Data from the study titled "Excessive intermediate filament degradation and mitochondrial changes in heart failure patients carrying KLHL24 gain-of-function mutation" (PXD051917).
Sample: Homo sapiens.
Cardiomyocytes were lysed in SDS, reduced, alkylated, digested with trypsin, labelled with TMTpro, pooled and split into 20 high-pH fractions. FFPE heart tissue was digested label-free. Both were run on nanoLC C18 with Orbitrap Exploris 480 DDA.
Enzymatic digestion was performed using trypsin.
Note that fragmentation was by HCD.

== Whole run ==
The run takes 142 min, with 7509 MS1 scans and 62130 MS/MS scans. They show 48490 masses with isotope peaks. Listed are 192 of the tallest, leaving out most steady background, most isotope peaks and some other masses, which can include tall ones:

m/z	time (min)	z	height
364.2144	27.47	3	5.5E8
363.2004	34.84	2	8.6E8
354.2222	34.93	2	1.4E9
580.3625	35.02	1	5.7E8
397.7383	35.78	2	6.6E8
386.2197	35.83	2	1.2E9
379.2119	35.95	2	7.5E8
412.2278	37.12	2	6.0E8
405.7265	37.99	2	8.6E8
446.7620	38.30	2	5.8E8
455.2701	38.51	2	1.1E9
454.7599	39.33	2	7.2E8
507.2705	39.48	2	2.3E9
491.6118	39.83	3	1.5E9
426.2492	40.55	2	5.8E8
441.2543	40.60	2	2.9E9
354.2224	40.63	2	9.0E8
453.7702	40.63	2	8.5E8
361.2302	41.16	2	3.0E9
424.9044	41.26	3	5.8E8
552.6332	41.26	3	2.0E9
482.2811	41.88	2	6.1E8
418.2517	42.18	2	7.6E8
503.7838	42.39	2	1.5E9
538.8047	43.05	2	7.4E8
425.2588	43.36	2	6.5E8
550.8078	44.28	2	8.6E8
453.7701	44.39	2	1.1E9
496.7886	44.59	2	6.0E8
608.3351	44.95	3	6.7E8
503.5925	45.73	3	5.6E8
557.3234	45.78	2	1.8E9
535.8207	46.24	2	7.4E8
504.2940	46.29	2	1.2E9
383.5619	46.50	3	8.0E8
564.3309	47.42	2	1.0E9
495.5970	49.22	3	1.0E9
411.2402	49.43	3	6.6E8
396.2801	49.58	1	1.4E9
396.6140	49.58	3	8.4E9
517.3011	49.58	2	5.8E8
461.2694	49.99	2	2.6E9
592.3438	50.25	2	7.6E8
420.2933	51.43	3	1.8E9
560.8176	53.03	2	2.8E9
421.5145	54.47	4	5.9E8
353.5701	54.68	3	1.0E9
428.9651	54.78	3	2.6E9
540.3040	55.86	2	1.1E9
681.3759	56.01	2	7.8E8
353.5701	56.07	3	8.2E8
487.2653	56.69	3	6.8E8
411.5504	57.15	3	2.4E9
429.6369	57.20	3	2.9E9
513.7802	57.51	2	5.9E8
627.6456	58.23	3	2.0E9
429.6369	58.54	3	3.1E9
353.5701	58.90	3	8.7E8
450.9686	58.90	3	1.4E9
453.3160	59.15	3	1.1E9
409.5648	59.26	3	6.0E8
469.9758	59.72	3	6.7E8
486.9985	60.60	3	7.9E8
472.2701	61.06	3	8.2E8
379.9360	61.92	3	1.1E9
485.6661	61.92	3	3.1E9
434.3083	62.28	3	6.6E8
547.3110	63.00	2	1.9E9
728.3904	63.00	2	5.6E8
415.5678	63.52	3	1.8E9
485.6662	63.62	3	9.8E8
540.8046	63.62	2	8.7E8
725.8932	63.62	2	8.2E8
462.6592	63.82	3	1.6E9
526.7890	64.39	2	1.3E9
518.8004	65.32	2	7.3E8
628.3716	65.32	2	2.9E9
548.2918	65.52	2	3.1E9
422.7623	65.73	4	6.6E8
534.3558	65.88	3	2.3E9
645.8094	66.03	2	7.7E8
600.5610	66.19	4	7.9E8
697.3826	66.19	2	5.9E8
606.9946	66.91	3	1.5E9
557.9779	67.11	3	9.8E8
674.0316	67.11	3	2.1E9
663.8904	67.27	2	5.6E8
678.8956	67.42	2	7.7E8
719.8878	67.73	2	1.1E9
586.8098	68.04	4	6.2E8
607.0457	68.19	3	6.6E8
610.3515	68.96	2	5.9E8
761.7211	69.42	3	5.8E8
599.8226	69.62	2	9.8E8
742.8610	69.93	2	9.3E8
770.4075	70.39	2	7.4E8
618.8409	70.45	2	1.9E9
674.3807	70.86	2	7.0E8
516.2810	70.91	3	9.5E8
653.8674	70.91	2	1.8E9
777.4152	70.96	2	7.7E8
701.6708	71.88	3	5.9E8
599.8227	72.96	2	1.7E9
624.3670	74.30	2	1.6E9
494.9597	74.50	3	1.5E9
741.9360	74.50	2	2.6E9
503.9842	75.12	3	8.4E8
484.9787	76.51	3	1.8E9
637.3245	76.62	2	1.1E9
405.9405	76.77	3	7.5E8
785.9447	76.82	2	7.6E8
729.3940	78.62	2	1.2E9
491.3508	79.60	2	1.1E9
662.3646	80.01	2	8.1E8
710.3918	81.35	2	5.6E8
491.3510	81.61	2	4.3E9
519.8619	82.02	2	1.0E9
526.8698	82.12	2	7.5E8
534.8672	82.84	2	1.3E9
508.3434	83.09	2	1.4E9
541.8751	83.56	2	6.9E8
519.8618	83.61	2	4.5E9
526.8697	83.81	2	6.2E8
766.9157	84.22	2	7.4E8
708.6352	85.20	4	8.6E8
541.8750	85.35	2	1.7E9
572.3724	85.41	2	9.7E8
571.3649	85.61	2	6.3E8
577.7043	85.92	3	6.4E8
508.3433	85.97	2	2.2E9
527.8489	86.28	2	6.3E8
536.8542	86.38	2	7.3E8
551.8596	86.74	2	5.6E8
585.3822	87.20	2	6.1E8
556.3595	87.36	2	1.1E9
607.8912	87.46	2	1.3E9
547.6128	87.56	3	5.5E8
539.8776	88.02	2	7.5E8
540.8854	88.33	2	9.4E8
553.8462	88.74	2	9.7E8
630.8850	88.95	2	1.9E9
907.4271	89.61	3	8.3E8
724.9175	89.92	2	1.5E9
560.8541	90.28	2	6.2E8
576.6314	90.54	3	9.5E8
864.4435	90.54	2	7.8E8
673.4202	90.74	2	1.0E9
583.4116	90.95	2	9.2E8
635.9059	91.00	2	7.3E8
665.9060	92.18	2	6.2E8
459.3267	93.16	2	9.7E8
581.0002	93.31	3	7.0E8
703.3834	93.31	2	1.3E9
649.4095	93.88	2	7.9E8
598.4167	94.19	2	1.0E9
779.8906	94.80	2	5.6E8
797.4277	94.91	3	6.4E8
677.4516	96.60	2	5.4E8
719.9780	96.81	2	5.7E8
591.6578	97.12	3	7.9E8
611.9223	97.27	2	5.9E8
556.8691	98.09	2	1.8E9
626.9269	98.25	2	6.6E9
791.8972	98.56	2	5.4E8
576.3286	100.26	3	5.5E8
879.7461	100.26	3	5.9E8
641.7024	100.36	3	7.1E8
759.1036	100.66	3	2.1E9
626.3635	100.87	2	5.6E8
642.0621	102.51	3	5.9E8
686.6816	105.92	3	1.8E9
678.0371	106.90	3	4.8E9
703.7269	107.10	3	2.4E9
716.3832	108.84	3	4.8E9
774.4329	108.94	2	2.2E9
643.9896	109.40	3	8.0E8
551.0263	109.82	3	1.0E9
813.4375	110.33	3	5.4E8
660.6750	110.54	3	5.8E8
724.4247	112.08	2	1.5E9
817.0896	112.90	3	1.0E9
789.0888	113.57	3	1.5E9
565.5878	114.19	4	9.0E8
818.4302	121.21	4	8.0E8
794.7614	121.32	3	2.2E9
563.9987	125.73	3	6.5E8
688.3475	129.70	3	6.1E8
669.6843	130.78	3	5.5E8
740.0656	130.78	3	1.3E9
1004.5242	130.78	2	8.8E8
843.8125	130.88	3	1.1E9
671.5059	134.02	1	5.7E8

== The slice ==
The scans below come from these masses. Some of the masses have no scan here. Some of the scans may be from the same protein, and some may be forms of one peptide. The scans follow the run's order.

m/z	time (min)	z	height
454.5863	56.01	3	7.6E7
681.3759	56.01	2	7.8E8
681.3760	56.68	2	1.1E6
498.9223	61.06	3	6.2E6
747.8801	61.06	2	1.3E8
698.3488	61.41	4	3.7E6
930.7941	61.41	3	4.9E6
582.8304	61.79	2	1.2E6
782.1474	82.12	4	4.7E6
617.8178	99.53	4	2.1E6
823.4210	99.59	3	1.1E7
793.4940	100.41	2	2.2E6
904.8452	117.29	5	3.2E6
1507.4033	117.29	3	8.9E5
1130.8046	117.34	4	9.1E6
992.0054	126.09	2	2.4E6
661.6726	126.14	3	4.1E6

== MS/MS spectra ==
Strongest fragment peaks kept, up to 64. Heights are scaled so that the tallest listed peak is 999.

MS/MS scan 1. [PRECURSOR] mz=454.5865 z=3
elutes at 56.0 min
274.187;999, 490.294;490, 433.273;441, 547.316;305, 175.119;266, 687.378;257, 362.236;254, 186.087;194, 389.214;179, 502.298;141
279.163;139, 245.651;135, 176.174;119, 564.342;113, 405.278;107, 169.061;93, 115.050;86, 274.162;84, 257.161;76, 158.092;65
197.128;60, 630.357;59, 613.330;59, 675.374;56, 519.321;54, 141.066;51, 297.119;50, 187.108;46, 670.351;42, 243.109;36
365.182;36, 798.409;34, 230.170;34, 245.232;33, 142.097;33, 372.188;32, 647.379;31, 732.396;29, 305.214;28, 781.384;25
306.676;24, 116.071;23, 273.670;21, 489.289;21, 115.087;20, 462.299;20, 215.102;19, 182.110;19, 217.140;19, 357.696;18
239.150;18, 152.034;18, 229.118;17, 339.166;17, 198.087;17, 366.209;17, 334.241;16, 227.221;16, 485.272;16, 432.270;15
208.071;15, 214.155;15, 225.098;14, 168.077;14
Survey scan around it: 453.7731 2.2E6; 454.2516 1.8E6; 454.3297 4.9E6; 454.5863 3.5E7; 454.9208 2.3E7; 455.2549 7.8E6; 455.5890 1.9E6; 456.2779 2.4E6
Proposed peptides:
#1 [TMTpro]-GAGGQGQLDVR: 0.99
Peaks accounted for:
y(2): 274.187
b(3): 490.294
b(2): 433.273
b(4): 547.316
y(1): 175.119
y(6): 687.378
b(1): 362.236
internal-GQ: 186.087
y(3): 389.214
y(4): 502.298
a(2): 405.278
internal-GG: 115.050
y(2)-NH3: 257.161
y(1)-NH3: 158.092
y(5): 630.357
y(5)-NH3: 613.330
b(5): 675.374
a(4): 519.321
internal-DV-CO: 187.108
y(6)-NH3: 670.351
internal-GGQ: 243.109
y(7)-NH3: 798.409
y(3)-NH3: 372.188
a(5): 647.379
b(6): 732.396
cleaved tag: 305.214
y(5)-H2O++: 306.676
a(3): 462.299
internal-DV: 215.102
internal-LD: 229.118
a(1): 334.241
y(4)-NH3: 485.272

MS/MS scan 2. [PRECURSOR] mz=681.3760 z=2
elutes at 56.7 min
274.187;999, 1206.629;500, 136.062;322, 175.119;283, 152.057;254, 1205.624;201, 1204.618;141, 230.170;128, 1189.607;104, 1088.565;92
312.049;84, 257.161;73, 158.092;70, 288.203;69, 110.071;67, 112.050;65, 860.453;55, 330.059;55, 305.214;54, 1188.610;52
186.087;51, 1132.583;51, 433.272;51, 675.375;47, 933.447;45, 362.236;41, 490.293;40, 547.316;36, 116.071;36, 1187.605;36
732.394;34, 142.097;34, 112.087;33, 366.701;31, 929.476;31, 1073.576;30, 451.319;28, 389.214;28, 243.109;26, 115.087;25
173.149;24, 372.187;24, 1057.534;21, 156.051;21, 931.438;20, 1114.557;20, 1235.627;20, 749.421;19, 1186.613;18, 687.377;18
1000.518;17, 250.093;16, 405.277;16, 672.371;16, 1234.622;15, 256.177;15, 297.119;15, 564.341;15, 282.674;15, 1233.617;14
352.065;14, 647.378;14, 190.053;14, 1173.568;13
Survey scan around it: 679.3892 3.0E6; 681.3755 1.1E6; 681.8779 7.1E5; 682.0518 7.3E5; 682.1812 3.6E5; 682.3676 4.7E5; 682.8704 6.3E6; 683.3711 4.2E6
The same neutral mass as scan 1, in a different charge state. Shared peaks include that scan's b(3), b(4), b(5), b(6), y(1), y(2), y(3) and y(6).
Proposed peptides:
#1 [TMTpro]-GAGGQGQLDVR: 0.99
Peaks accounted for:
y(2): 274.187
y(1): 175.119
b(9): 1088.565
y(2)-NH3: 257.161
y(1)-NH3: 158.092
b(7): 860.453
cleaved tag: 305.214
internal-GQ: 186.087
b(2): 433.272
b(5): 675.375
b(1): 362.236
b(3): 490.293
b(4): 547.316
b(6): 732.394
R-NH3 immonium: 112.087
y(9): 929.476
y(3): 389.214
internal-GGQ: 243.109
y(3)-NH3: 372.187
y(6): 687.377
y(10): 1000.518
a(2): 405.277
parent-H2O++: 672.371
y(2)-H2O: 256.177
a(5): 647.378

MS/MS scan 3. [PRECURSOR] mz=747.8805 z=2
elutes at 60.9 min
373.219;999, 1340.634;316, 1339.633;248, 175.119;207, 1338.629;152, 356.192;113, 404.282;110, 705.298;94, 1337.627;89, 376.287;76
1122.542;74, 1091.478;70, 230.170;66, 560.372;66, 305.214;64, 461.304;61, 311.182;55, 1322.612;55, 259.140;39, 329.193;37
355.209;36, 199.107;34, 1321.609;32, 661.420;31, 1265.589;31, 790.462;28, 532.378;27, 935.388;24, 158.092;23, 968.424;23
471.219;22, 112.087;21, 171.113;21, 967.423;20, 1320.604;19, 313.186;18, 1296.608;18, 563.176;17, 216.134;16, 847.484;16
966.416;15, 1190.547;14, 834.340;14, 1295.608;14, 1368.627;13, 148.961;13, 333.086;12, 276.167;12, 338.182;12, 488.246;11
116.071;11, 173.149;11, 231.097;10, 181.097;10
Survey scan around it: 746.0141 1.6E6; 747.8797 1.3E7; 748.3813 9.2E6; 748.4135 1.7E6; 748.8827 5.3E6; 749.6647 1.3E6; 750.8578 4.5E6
Proposed peptides:
#1 [TMTpro]-VGVTEGC[Carbamidomethyl]DPTR: 0.99
Peaks accounted for:
y(3): 373.219
y(1): 175.119
y(3)-NH3: 356.192
b(1): 404.282
y(6): 705.298
a(1): 376.287
b(8): 1122.542
y(10): 1091.478
b(3): 560.372
cleaved tag: 305.214
b(2): 461.304
y(2)-NH3: 259.140
y(3)-H2O: 355.209
internal-PT: 199.107
b(4): 661.420
b(5): 790.462
a(3): 532.378
y(8): 935.388
y(1)-NH3: 158.092
y(4)-NH3: 471.219
R-NH3 immonium: 112.087
internal-PT-CO: 171.113
b(6): 847.484
y(7): 834.340
internal-GC[Carbamidomethyl]D: 333.086
y(2): 276.167
y(4): 488.246
internal-TE: 231.097
internal-PT-H2O: 181.097

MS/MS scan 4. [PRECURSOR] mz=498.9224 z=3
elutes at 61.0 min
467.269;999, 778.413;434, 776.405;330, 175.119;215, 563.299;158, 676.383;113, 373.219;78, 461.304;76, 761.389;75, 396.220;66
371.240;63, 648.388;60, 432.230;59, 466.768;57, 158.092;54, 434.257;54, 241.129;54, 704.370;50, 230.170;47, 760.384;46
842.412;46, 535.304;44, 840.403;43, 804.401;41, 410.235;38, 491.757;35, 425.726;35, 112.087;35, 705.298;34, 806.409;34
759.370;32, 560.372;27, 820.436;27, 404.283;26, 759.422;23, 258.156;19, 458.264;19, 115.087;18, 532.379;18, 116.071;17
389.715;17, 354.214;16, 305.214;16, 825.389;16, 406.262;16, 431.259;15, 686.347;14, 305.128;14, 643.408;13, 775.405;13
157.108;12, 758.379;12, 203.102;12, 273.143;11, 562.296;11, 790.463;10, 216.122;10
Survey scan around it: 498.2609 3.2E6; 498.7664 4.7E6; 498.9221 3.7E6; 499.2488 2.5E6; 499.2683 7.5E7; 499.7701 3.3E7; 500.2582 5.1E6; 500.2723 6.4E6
Same neutral mass as scan 3, in a different charge state and at about the same time. Recurring here: scan 3's b(1), b(2), b(3), b(5), y(1), y(3) and y(6).
Proposed peptides:
#1 [TMTpro]-VGVTEGC[Carbamidomethyl]DPTR: 0.90
Peaks accounted for:
y(1): 175.119
y(3): 373.219
b(2): 461.304
y(1)-NH3: 158.092
R-NH3 immonium: 112.087
y(6): 705.298
b(3): 560.372
b(1): 404.283
y(2)-H2O: 258.156
a(3): 532.379
cleaved tag: 305.214
b(4)-H2O: 643.408
y(1)-H2O: 157.108
b(5): 790.463

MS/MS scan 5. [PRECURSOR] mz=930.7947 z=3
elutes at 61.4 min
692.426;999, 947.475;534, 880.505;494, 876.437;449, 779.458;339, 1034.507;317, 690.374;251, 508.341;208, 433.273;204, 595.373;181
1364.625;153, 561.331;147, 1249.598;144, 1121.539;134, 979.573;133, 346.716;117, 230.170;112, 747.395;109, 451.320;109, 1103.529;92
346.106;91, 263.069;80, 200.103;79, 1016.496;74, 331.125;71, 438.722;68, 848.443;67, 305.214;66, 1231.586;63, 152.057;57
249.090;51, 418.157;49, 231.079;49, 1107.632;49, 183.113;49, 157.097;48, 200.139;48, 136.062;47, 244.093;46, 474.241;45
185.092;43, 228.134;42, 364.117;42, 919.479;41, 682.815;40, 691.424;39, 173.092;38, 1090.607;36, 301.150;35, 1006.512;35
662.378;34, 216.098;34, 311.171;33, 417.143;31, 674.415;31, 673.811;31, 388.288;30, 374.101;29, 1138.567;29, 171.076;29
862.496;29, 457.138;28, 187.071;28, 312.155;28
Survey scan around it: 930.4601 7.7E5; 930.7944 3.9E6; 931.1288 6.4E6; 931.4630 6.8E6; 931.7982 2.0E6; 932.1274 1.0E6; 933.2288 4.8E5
Proposed peptides:
#1 [TMTpro]-QQEGEASSQDM[Oxidation]TAQVTSPSGK[TMTpro]: 0.99
Peaks accounted for:
y(4): 692.426
b(6): 947.475
y(6): 880.505
b(5): 876.437
y(5): 779.458
b(7): 1034.507
b(3): 690.374
y(2): 508.341
b(1): 433.273
y(3): 595.373
b(10): 1364.625
b(2): 561.331
b(9): 1249.598
b(8): 1121.539
y(7): 979.573
y(4)++: 346.716
b(4): 747.395
y(1): 451.320
b(8)-H2O: 1103.529
internal-DM[Oxidation]T-H2O: 346.106
internal-DM[Oxidation]: 263.069
internal-AQ: 200.103
b(7)-H2O: 1016.496
internal-SQD: 331.125
a(5): 848.443
cleaved tag: 305.214
b(9)-H2O: 1231.586
internal-M[Oxidation]T: 249.090
internal-SSQD: 418.157
internal-M[Oxidation]T-H2O: 231.079
y(8): 1107.632
internal-SP-CO: 157.097
internal-QV-CO: 200.139
internal-QD: 244.093
internal-SP: 185.092
internal-QV: 228.134
internal-DM[Oxidation]T: 364.117
a(6): 919.479
internal-TA: 173.092
y(8)-NH3: 1090.607
internal-TAQ: 301.150
a(7): 1006.512
a(3): 662.378
internal-SQ: 216.098
y(4)-H2O: 674.415
y(6)-H2O: 862.496
internal-EG: 187.071

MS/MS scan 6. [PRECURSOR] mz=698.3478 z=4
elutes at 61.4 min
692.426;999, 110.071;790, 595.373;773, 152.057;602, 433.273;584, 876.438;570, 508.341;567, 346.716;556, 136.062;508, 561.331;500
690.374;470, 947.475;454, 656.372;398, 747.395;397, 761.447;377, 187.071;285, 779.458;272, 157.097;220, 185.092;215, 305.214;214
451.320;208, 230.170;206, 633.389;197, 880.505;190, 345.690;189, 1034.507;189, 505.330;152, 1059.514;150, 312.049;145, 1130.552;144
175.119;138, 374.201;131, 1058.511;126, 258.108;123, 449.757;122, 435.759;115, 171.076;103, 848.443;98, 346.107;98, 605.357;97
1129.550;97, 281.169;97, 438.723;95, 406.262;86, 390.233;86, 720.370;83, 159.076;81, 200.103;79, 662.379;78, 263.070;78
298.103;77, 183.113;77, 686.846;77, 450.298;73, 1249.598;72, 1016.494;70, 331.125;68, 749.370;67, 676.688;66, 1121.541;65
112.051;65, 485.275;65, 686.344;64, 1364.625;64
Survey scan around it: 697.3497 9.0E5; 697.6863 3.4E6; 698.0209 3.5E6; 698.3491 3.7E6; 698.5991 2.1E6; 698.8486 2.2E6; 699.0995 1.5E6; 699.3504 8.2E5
Same neutral mass as scan 5, in a different charge state and at about the same time. Shared peaks include scan 5's b(10), y(1), y(2), y(3), y(4), y(4)++, y(5) and y(6).
Proposed peptides:
#1 [TMTpro]-QQEGEASSQDM[Oxidation]TAQVTSPSGK[TMTpro]: 0.99
Peaks accounted for:
y(4): 692.426
y(3): 595.373
b(1): 433.273
b(5): 876.438
y(2): 508.341
y(4)++: 346.716
b(2): 561.331
b(3): 690.374
b(6): 947.475
b(4): 747.395
y(5)-H2O: 761.447
internal-EG: 187.071
y(5): 779.458
internal-SP-CO: 157.097
internal-SP: 185.092
cleaved tag: 305.214
y(1): 451.320
y(6): 880.505
b(7): 1034.507
internal-QE: 258.108
a(5): 848.443
y(5)++: 390.233
internal-AS: 159.076
internal-AQ: 200.103
a(3): 662.379
internal-DM[Oxidation]: 263.070
b(9): 1249.598
b(7)-H2O: 1016.494
internal-SQD: 331.125
b(8): 1121.541
b(10): 1364.625

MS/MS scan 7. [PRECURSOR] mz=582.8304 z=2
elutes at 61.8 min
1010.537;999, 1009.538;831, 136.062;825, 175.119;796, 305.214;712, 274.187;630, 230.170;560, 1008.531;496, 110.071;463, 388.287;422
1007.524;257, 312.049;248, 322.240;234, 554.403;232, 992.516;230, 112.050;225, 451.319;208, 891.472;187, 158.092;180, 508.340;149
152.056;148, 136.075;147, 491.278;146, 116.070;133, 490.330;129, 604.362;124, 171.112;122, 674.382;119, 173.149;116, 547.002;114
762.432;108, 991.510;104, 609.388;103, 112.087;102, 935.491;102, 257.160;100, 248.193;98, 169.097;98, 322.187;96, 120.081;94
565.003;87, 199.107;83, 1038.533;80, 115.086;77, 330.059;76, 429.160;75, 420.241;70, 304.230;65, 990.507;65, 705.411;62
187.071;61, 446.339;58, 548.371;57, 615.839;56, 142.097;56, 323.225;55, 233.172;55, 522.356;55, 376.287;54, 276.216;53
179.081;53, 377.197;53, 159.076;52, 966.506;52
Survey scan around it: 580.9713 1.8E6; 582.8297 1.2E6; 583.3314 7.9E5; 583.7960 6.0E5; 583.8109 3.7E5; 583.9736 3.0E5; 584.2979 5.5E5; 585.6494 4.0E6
Proposed peptides:
#1 [TMTpro]-GEITGEVR: 0.50
#2 [TMTpro]-GELTGEVR: 0.50
I/L variants: identical fragment masses.
Peaks accounted for (first sequence):
y(1): 175.119
cleaved tag: 305.214
y(2): 274.187
b(6): 891.472
y(1)-NH3: 158.092
b(2): 491.278
b(3): 604.362
y(6): 674.382
b(5): 762.432
R-NH3 immonium: 112.087
y(2)-NH3: 257.160
b(4): 705.411

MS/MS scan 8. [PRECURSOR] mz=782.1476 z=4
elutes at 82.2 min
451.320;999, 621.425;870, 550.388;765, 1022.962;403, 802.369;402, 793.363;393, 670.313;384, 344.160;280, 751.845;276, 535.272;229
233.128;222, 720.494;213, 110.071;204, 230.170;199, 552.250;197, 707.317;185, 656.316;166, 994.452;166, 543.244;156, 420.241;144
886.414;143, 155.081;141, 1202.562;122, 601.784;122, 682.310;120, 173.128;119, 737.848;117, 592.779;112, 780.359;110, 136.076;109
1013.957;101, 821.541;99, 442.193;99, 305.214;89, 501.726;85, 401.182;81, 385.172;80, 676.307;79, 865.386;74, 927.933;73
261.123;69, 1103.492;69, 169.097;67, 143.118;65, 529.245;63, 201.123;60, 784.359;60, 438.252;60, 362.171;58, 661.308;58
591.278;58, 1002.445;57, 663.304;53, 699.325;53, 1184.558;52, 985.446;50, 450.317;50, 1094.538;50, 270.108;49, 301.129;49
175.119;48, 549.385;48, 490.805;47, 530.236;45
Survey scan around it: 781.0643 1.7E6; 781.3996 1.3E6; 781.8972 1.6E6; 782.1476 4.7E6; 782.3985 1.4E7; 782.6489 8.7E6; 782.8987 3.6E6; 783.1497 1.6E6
Proposed peptides:
#1 [TMTpro]-DN[Deamidated]GDGTHTVHYTPATDGPYTVAVK[TMTpro]: 0.99
Peaks accounted for:
y(1): 451.320
y(3): 621.425
y(2): 550.388
b(17)++: 1022.962
b(12)++: 802.369
b(12)-H2O++: 793.363
b(10)++: 670.313
internal-YTP-H2O: 344.160
b(11)++: 751.845
b(2): 535.272
internal-PY-CO: 233.128
y(4): 720.494
H immonium: 110.071
b(8)++: 552.250
b(4): 707.317
b(16)++: 994.452
b(8)-H2O++: 543.244
b(1): 420.241
b(14)++: 886.414
internal-GP: 155.081
b(9): 1202.562
b(9)++: 601.784
b(17)+++: 682.310
internal-TV-CO: 173.128
b(9)-H2O++: 592.779
Y immonium: 136.076
b(17)-H2O++: 1013.957
y(5): 821.541
internal-PATDG: 442.193
cleaved tag: 305.214
b(7)++: 501.726
internal-PATD: 385.172
b(6): 865.386
b(15)-H2O++: 927.933
internal-PY: 261.123
b(8): 1103.492
internal-PA: 169.097
internal-TV: 201.123
internal-YTP: 362.171
b(10)-H2O++: 661.308
b(14)+++: 591.278
b(7): 1002.445
b(16)+++: 663.304
b(9)-H2O: 1184.558
b(16)-H2O++: 985.446
internal-DGP: 270.108
internal-HY: 301.129

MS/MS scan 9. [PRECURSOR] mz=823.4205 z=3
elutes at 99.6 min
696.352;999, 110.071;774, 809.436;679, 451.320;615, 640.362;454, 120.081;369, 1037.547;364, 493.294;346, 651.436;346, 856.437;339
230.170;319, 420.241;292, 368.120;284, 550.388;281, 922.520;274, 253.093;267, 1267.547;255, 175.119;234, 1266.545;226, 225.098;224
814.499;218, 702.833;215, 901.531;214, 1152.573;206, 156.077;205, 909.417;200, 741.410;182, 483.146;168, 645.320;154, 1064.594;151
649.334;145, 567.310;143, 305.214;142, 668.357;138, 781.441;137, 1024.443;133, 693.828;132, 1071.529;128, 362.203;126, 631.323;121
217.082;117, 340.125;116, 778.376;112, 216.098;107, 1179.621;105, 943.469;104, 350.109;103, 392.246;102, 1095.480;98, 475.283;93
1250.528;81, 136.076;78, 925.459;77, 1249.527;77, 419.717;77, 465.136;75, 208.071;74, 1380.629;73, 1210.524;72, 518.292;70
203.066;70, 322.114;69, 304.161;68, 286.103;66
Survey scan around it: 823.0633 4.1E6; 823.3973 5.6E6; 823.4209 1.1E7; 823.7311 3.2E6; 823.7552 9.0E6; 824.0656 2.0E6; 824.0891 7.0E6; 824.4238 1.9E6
Proposed peptides:
#1 [TMTpro]-DFEIIDN[Deamidated]HDYSYTVK[TMTpro]: 0.99
Peaks accounted for:
b(3): 696.352
H immonium: 110.071
b(4): 809.436
y(1): 451.320
F immonium: 120.081
b(6): 1037.547
y(3): 651.436
b(1): 420.241
internal-DN[Deamidated]H: 368.120
y(2): 550.388
b(5): 922.520
internal-N[Deamidated]H: 253.093
internal-N[Deamidated]H-CO: 225.098
y(4): 814.499
b(9)++: 702.833
y(5): 901.531
b(7): 1152.573
b(12)++: 909.417
internal-DN[Deamidated]HD: 483.146
b(8)++: 645.320
y(6): 1064.594
b(2): 567.310
cleaved tag: 305.214
a(3): 668.357
a(4): 781.441
b(9)-H2O++: 693.828
y(7): 1179.621
a(1): 392.246
Y immonium: 136.076

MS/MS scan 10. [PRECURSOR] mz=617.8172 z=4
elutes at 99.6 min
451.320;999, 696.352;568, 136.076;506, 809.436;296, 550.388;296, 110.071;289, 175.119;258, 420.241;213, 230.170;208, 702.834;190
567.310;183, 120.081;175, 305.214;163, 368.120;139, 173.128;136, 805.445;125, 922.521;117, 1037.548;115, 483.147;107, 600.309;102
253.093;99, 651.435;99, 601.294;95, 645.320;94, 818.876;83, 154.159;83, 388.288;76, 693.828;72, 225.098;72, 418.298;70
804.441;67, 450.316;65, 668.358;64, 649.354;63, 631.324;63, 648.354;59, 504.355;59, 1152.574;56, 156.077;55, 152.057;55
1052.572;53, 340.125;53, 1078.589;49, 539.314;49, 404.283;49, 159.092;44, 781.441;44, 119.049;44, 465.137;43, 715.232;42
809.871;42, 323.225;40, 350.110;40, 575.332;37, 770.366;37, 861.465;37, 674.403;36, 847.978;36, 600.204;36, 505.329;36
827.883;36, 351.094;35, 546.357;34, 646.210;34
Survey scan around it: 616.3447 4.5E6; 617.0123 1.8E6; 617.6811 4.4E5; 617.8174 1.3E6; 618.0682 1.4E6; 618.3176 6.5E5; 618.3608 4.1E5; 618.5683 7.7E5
Same neutral mass as scan 9, at another charge and at about the same time. Recurring here: scan 9's b(5), b(6), b(7), b(8)++, b(9)++, y(1), y(2) and y(3).
Proposed peptides:
#1 [TMTpro]-DFEIIDN[Deamidated]HDYSYTVK[TMTpro]: 0.98
Peaks accounted for:
y(1): 451.320
b(3): 696.352
Y immonium: 136.076
b(4): 809.436
y(2): 550.388
H immonium: 110.071
b(1): 420.241
b(9)++: 702.834
b(2): 567.310
F immonium: 120.081
cleaved tag: 305.214
internal-DN[Deamidated]H: 368.120
b(5): 922.521
b(6): 1037.548
internal-DN[Deamidated]HD: 483.147
internal-N[Deamidated]H: 253.093
y(3): 651.435
b(8)++: 645.320
b(11)-H2O++: 818.876
b(9)-H2O++: 693.828
internal-N[Deamidated]H-CO: 225.098
a(3): 668.358
b(7): 1152.574
a(2): 539.314
a(4): 781.441
b(11)++: 827.883

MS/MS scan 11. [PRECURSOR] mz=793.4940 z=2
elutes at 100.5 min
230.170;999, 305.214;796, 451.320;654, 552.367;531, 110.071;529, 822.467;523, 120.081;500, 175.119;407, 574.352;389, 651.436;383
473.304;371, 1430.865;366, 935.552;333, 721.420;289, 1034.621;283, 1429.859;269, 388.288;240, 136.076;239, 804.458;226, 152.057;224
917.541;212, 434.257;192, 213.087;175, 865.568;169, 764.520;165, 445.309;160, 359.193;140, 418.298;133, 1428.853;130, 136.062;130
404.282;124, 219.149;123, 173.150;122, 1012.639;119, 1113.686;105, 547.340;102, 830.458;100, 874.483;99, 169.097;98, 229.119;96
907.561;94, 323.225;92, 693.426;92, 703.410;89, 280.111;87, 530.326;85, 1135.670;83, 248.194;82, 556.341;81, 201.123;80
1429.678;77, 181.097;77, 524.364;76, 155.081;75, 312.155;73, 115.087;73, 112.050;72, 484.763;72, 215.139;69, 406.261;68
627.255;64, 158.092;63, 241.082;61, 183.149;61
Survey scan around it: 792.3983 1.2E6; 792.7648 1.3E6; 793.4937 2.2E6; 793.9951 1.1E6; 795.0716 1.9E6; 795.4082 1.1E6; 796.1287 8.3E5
Proposed peptides:
#1 [TMTpro]-PATFTIVTK[TMTpro]: 0.99
Peaks accounted for:
cleaved tag: 305.214
y(1): 451.320
y(2): 552.367
b(5): 822.467
F immonium: 120.081
b(3): 574.352
y(3): 651.436
b(2): 473.304
b(6): 935.552
b(4): 721.420
b(7): 1034.621
b(5)-H2O: 804.458
b(6)-H2O: 917.541
y(5): 865.568
y(4): 764.520
a(2): 445.309
y(6): 1012.639
y(7): 1113.686
a(6): 907.561
a(4): 693.426
b(4)-H2O: 703.410
b(8): 1135.670
b(3)-H2O: 556.341
internal-VT: 201.123
internal-TI: 215.139

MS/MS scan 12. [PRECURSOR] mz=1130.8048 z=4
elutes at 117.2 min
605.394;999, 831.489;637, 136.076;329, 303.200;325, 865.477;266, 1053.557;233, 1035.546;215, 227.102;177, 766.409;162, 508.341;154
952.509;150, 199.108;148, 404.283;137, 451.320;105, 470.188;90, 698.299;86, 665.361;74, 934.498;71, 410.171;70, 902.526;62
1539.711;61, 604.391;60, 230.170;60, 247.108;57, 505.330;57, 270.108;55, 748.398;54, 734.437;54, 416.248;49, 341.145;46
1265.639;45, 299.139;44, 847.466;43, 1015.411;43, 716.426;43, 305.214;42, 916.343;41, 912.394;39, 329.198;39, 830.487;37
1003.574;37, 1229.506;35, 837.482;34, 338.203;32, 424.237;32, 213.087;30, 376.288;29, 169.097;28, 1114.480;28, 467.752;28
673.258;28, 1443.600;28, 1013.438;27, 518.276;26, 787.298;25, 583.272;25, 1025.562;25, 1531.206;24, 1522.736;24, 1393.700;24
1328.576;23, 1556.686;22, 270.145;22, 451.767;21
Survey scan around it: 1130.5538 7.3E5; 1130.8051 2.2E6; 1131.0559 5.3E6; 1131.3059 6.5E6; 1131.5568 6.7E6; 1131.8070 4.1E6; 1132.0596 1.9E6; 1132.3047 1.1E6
Proposed peptides:
#1 [TMTpro]-VTC[Carbamidomethyl]TVSTPDGAELDVDVVENHDGTFDIYYTAPEPGK[TMTpro]: 0.99
Peaks accounted for:
y(3): 605.394
y(5): 831.489
Y immonium: 136.076
y(3)++: 303.200
b(5): 865.477
b(7): 1053.557
b(7)-H2O: 1035.546
internal-PE: 227.102
b(4): 766.409
y(2): 508.341
b(6): 952.509
internal-TP: 199.108
b(1): 404.283
y(1): 451.320
internal-PDGAE: 470.188
b(3): 665.361
b(6)-H2O: 934.498
y(6): 902.526
b(26)++: 1539.711
b(2): 505.330
internal-PDG: 270.108
b(4)-H2O: 748.398
y(4): 734.437
y(5)++: 416.248
internal-PDGA: 341.145
b(9): 1265.639
b(5)-H2O: 847.466
y(4)-H2O: 716.426
cleaved tag: 305.214
y(7): 1003.574
a(5): 837.482
internal-PD: 213.087
a(1): 376.288
internal-AP: 169.097
internal-PDGAEL: 583.272
a(7): 1025.562
b(26)-NH3++: 1531.206
b(12): 1522.736
b(11): 1393.700
internal-TAP: 270.145
y(6)++: 451.767

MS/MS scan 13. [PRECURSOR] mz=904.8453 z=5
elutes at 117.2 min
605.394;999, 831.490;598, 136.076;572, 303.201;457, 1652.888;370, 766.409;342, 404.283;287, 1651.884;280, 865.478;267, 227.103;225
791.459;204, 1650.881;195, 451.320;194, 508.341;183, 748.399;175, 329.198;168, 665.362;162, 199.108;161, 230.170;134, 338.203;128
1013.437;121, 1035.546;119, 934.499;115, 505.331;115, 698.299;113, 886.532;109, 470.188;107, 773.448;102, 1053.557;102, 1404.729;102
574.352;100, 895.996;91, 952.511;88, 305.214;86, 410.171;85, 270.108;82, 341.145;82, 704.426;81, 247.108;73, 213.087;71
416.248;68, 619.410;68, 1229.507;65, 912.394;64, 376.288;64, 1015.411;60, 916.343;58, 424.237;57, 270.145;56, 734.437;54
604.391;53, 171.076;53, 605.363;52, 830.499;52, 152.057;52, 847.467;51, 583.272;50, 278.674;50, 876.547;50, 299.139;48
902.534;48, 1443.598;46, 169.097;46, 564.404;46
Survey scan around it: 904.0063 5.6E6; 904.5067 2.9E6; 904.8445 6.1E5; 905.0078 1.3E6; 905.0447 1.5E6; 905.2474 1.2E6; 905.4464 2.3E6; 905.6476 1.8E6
The same neutral mass as scan 12, in a different charge state and at about the same time. Shared peaks include scan 12's y(1), y(2), y(3), y(3)++, y(4), y(5), y(5)++ and y(6).
Proposed peptides:
#1 [TMTpro]-VTC[Carbamidomethyl]TVSTPDGAELDVDVVENHDGTFDIYYTAPEPGK[TMTpro]: 0.90
Peaks accounted for:
y(3): 605.394
y(5): 831.490
Y immonium: 136.076
y(3)++: 303.201
b(4): 766.409
b(1): 404.283
b(5): 865.478
internal-PE: 227.103
y(1): 451.320
y(2): 508.341
b(4)-H2O: 748.399
b(3): 665.362
internal-TP: 199.108
b(7)-H2O: 1035.546
b(6)-H2O: 934.499
b(2): 505.331
internal-PDGAE: 470.188
b(7): 1053.557
b(6): 952.511
cleaved tag: 305.214
internal-PDG: 270.108
internal-PDGA: 341.145
internal-PD: 213.087
y(5)++: 416.248
a(1): 376.288
internal-TAP: 270.145
y(4): 734.437
b(5)-H2O: 847.467
internal-PDGAEL: 583.272
y(6): 902.534
internal-AP: 169.097

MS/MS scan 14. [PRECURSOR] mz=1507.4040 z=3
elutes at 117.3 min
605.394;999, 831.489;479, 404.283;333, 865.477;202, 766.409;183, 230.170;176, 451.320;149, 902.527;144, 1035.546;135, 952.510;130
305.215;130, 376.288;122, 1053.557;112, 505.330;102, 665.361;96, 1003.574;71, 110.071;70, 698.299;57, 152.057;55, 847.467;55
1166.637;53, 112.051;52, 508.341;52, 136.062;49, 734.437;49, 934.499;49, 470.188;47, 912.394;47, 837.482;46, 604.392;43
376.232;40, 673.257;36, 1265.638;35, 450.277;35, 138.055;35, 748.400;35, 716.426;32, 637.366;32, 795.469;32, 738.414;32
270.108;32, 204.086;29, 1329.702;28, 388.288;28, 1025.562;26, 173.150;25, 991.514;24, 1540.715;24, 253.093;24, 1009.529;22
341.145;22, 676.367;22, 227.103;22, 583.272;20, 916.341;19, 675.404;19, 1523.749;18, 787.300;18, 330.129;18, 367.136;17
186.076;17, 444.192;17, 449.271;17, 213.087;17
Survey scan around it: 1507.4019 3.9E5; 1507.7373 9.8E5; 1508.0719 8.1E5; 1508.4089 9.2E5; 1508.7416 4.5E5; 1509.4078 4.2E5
The same neutral mass as scan 13, at another charge and at about the same time. Recurring here: that scan's b(6), b(7), y(1), y(2), y(3), y(4), y(5) and y(6).
Proposed peptides:
#1 [TMTpro]-VTC[Carbamidomethyl]TVSTPDGAELDVDVVENHDGTFDIYYTAPEPGK[TMTpro]: 0.90
Peaks accounted for:
y(3): 605.394
y(5): 831.489
b(1): 404.283
b(5): 865.477
b(4): 766.409
y(1): 451.320
y(6): 902.527
b(7)-H2O: 1035.546
b(6): 952.510
cleaved tag: 305.215
a(1): 376.288
b(7): 1053.557
b(2): 505.330
b(3): 665.361
y(7): 1003.574
H immonium: 110.071
b(5)-H2O: 847.467
y(8): 1166.637
y(2): 508.341
y(4): 734.437
b(6)-H2O: 934.499
internal-PDGAE: 470.188
a(5): 837.482
b(9): 1265.638
b(4)-H2O: 748.400
y(4)-H2O: 716.426
a(3): 637.366
a(4): 738.414
internal-PDG: 270.108
y(9): 1329.702
a(7): 1025.562
internal-HD: 253.093
internal-PDGA: 341.145
internal-PE: 227.103
internal-PDGAEL: 583.272
internal-DVD: 330.129
internal-NHD: 367.136
internal-PD: 213.087

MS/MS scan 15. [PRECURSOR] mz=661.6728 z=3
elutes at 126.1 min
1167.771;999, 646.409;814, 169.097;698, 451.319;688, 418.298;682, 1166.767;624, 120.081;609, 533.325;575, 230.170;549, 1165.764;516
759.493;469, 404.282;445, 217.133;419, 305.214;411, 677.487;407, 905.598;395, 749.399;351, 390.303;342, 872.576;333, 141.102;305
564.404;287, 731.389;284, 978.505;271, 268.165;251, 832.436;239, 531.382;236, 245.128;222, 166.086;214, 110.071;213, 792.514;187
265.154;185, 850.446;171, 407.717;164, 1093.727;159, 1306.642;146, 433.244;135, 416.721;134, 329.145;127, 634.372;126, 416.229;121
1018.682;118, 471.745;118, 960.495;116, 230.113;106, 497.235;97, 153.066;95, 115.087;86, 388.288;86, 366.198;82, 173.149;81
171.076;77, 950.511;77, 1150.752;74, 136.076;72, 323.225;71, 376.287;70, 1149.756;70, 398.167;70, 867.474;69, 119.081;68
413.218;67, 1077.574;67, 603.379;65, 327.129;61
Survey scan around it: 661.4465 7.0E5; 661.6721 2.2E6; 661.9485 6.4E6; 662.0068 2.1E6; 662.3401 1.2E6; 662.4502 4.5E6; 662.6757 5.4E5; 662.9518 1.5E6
Proposed peptides:
#1 [TMTpro]-VEESTQVGGDPFPAVF: 0.99
Peaks accounted for:
F immonium: 120.081
b(2): 533.325
b(1): 404.282
cleaved tag: 305.214
b(4): 749.399
b(4)-H2O: 731.389
b(6): 978.505
internal-PAV: 268.165
b(5)-H2O: 832.436
y(1): 166.086
y(2): 265.154
b(5): 850.446
b(10): 1306.642
y(4): 433.244
internal-VGGD: 329.145
a(3): 634.372
b(6)-H2O: 960.495
a(6): 950.511
a(1): 376.287
internal-PFPA: 413.218
b(7): 1077.574
internal-GGDP: 327.129

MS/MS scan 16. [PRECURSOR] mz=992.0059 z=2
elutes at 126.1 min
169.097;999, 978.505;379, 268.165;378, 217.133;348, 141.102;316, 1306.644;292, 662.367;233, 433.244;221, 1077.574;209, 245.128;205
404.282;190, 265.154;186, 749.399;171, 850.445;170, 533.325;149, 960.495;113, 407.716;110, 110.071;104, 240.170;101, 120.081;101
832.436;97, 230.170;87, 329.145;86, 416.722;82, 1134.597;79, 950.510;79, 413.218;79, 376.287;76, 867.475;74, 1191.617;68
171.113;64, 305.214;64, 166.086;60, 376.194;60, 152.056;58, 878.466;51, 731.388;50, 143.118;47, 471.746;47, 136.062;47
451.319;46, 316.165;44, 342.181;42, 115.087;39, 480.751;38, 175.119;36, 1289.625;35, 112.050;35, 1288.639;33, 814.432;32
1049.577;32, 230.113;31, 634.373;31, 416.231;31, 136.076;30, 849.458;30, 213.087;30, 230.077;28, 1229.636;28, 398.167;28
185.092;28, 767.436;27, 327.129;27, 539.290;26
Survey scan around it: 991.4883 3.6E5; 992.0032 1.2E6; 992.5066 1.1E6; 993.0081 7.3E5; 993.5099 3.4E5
The same neutral mass as scan 15, at another charge and at about the same time. Recurring here: scan 15's b(4), b(5), b(6), b(7), b(10), y(1), y(2) and y(4).
Proposed peptides:
#1 [TMTpro]-VEESTQVGGDPFPAVF: 0.99
Peaks accounted for:
internal-PA: 169.097
b(6): 978.505
internal-PAV: 268.165
internal-PF-CO: 217.133
internal-PA-CO: 141.102
b(10): 1306.644
b(3): 662.367
y(4): 433.244
b(7): 1077.574
internal-PF: 245.128
b(1): 404.282
y(2): 265.154
b(4): 749.399
b(5): 850.445
b(2): 533.325
b(6)-H2O: 960.495
F immonium: 120.081
b(5)-H2O: 832.436
internal-VGGD: 329.145
b(8): 1134.597
a(6): 950.510
internal-PFPA: 413.218
a(1): 376.287
b(9): 1191.617
internal-AV: 171.113
cleaved tag: 305.214
y(1): 166.086
b(4)-H2O: 731.388
internal-AV-CO: 143.118
internal-FPA: 316.165
internal-PFP: 342.181
b(10)-NH3: 1289.625
b(10)-H2O: 1288.639
a(7): 1049.577
internal-TQ: 230.113
a(3): 634.373
internal-DP: 213.087
internal-GGD: 230.077
internal-DP-CO: 185.092
internal-GGDP: 327.129

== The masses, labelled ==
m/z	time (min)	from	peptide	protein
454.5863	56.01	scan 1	[TMTpro]-GAGGQGQLDVR	FLNC
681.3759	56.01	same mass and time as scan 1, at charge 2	[TMTpro]-GAGGQGQLDVR	FLNC
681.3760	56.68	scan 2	[TMTpro]-GAGGQGQLDVR	FLNC
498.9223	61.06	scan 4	[TMTpro]-VGVTEGC[Carbamidomethyl]DPTR	FLNC
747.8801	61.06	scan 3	[TMTpro]-VGVTEGC[Carbamidomethyl]DPTR	FLNC
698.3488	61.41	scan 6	[TMTpro]-QQEGEASSQDM[Oxidation]TAQVTSPSGK[TMTpro]	FLNC
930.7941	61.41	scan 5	[TMTpro]-QQEGEASSQDM[Oxidation]TAQVTSPSGK[TMTpro]	FLNC
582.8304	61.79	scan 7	[TMTpro]-GEITGEVR (I or L uncertain)	FLNC (or a close relative)
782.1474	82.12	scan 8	[TMTpro]-DN[Deamidated]GDGTHTVHYTPATDGPYTVAVK[TMTpro]	FLNC
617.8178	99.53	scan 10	[TMTpro]-DFEIIDN[Deamidated]HDYSYTVK[TMTpro]	FLNC
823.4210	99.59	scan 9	[TMTpro]-DFEIIDN[Deamidated]HDYSYTVK[TMTpro]	FLNC
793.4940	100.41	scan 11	[TMTpro]-PATFTIVTK[TMTpro]	FLNC
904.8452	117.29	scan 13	[TMTpro]-VTC[Carbamidomethyl]TVSTPDGAELDVDVVENHDGTFDIYYTAPEPGK[TMTpro]	FLNC
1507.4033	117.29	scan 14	[TMTpro]-VTC[Carbamidomethyl]TVSTPDGAELDVDVVENHDGTFDIYYTAPEPGK[TMTpro]	FLNC
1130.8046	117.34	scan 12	[TMTpro]-VTC[Carbamidomethyl]TVSTPDGAELDVDVVENHDGTFDIYYTAPEPGK[TMTpro]	FLNC
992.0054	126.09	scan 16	[TMTpro]-VEESTQVGGDPFPAVF	FLNC
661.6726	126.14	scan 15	[TMTpro]-VEESTQVGGDPFPAVF	FLNC

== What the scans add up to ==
- Scans 1, 2, 3, 4, 5, 6, 7, 8, 9, 10, 11, 12, 13, 14, 15 and 16: 9 peptides of Filamin-C (FLNC, Q14315). These scans cover residues 917-931, 992-1002, 1342-1352, 1495-1518, 1678-1713, 1796-1803, 1877-1885, 2207-2222 and 2240-2260 of its 2725 residues. 1 of the peptides could also come from a close relative.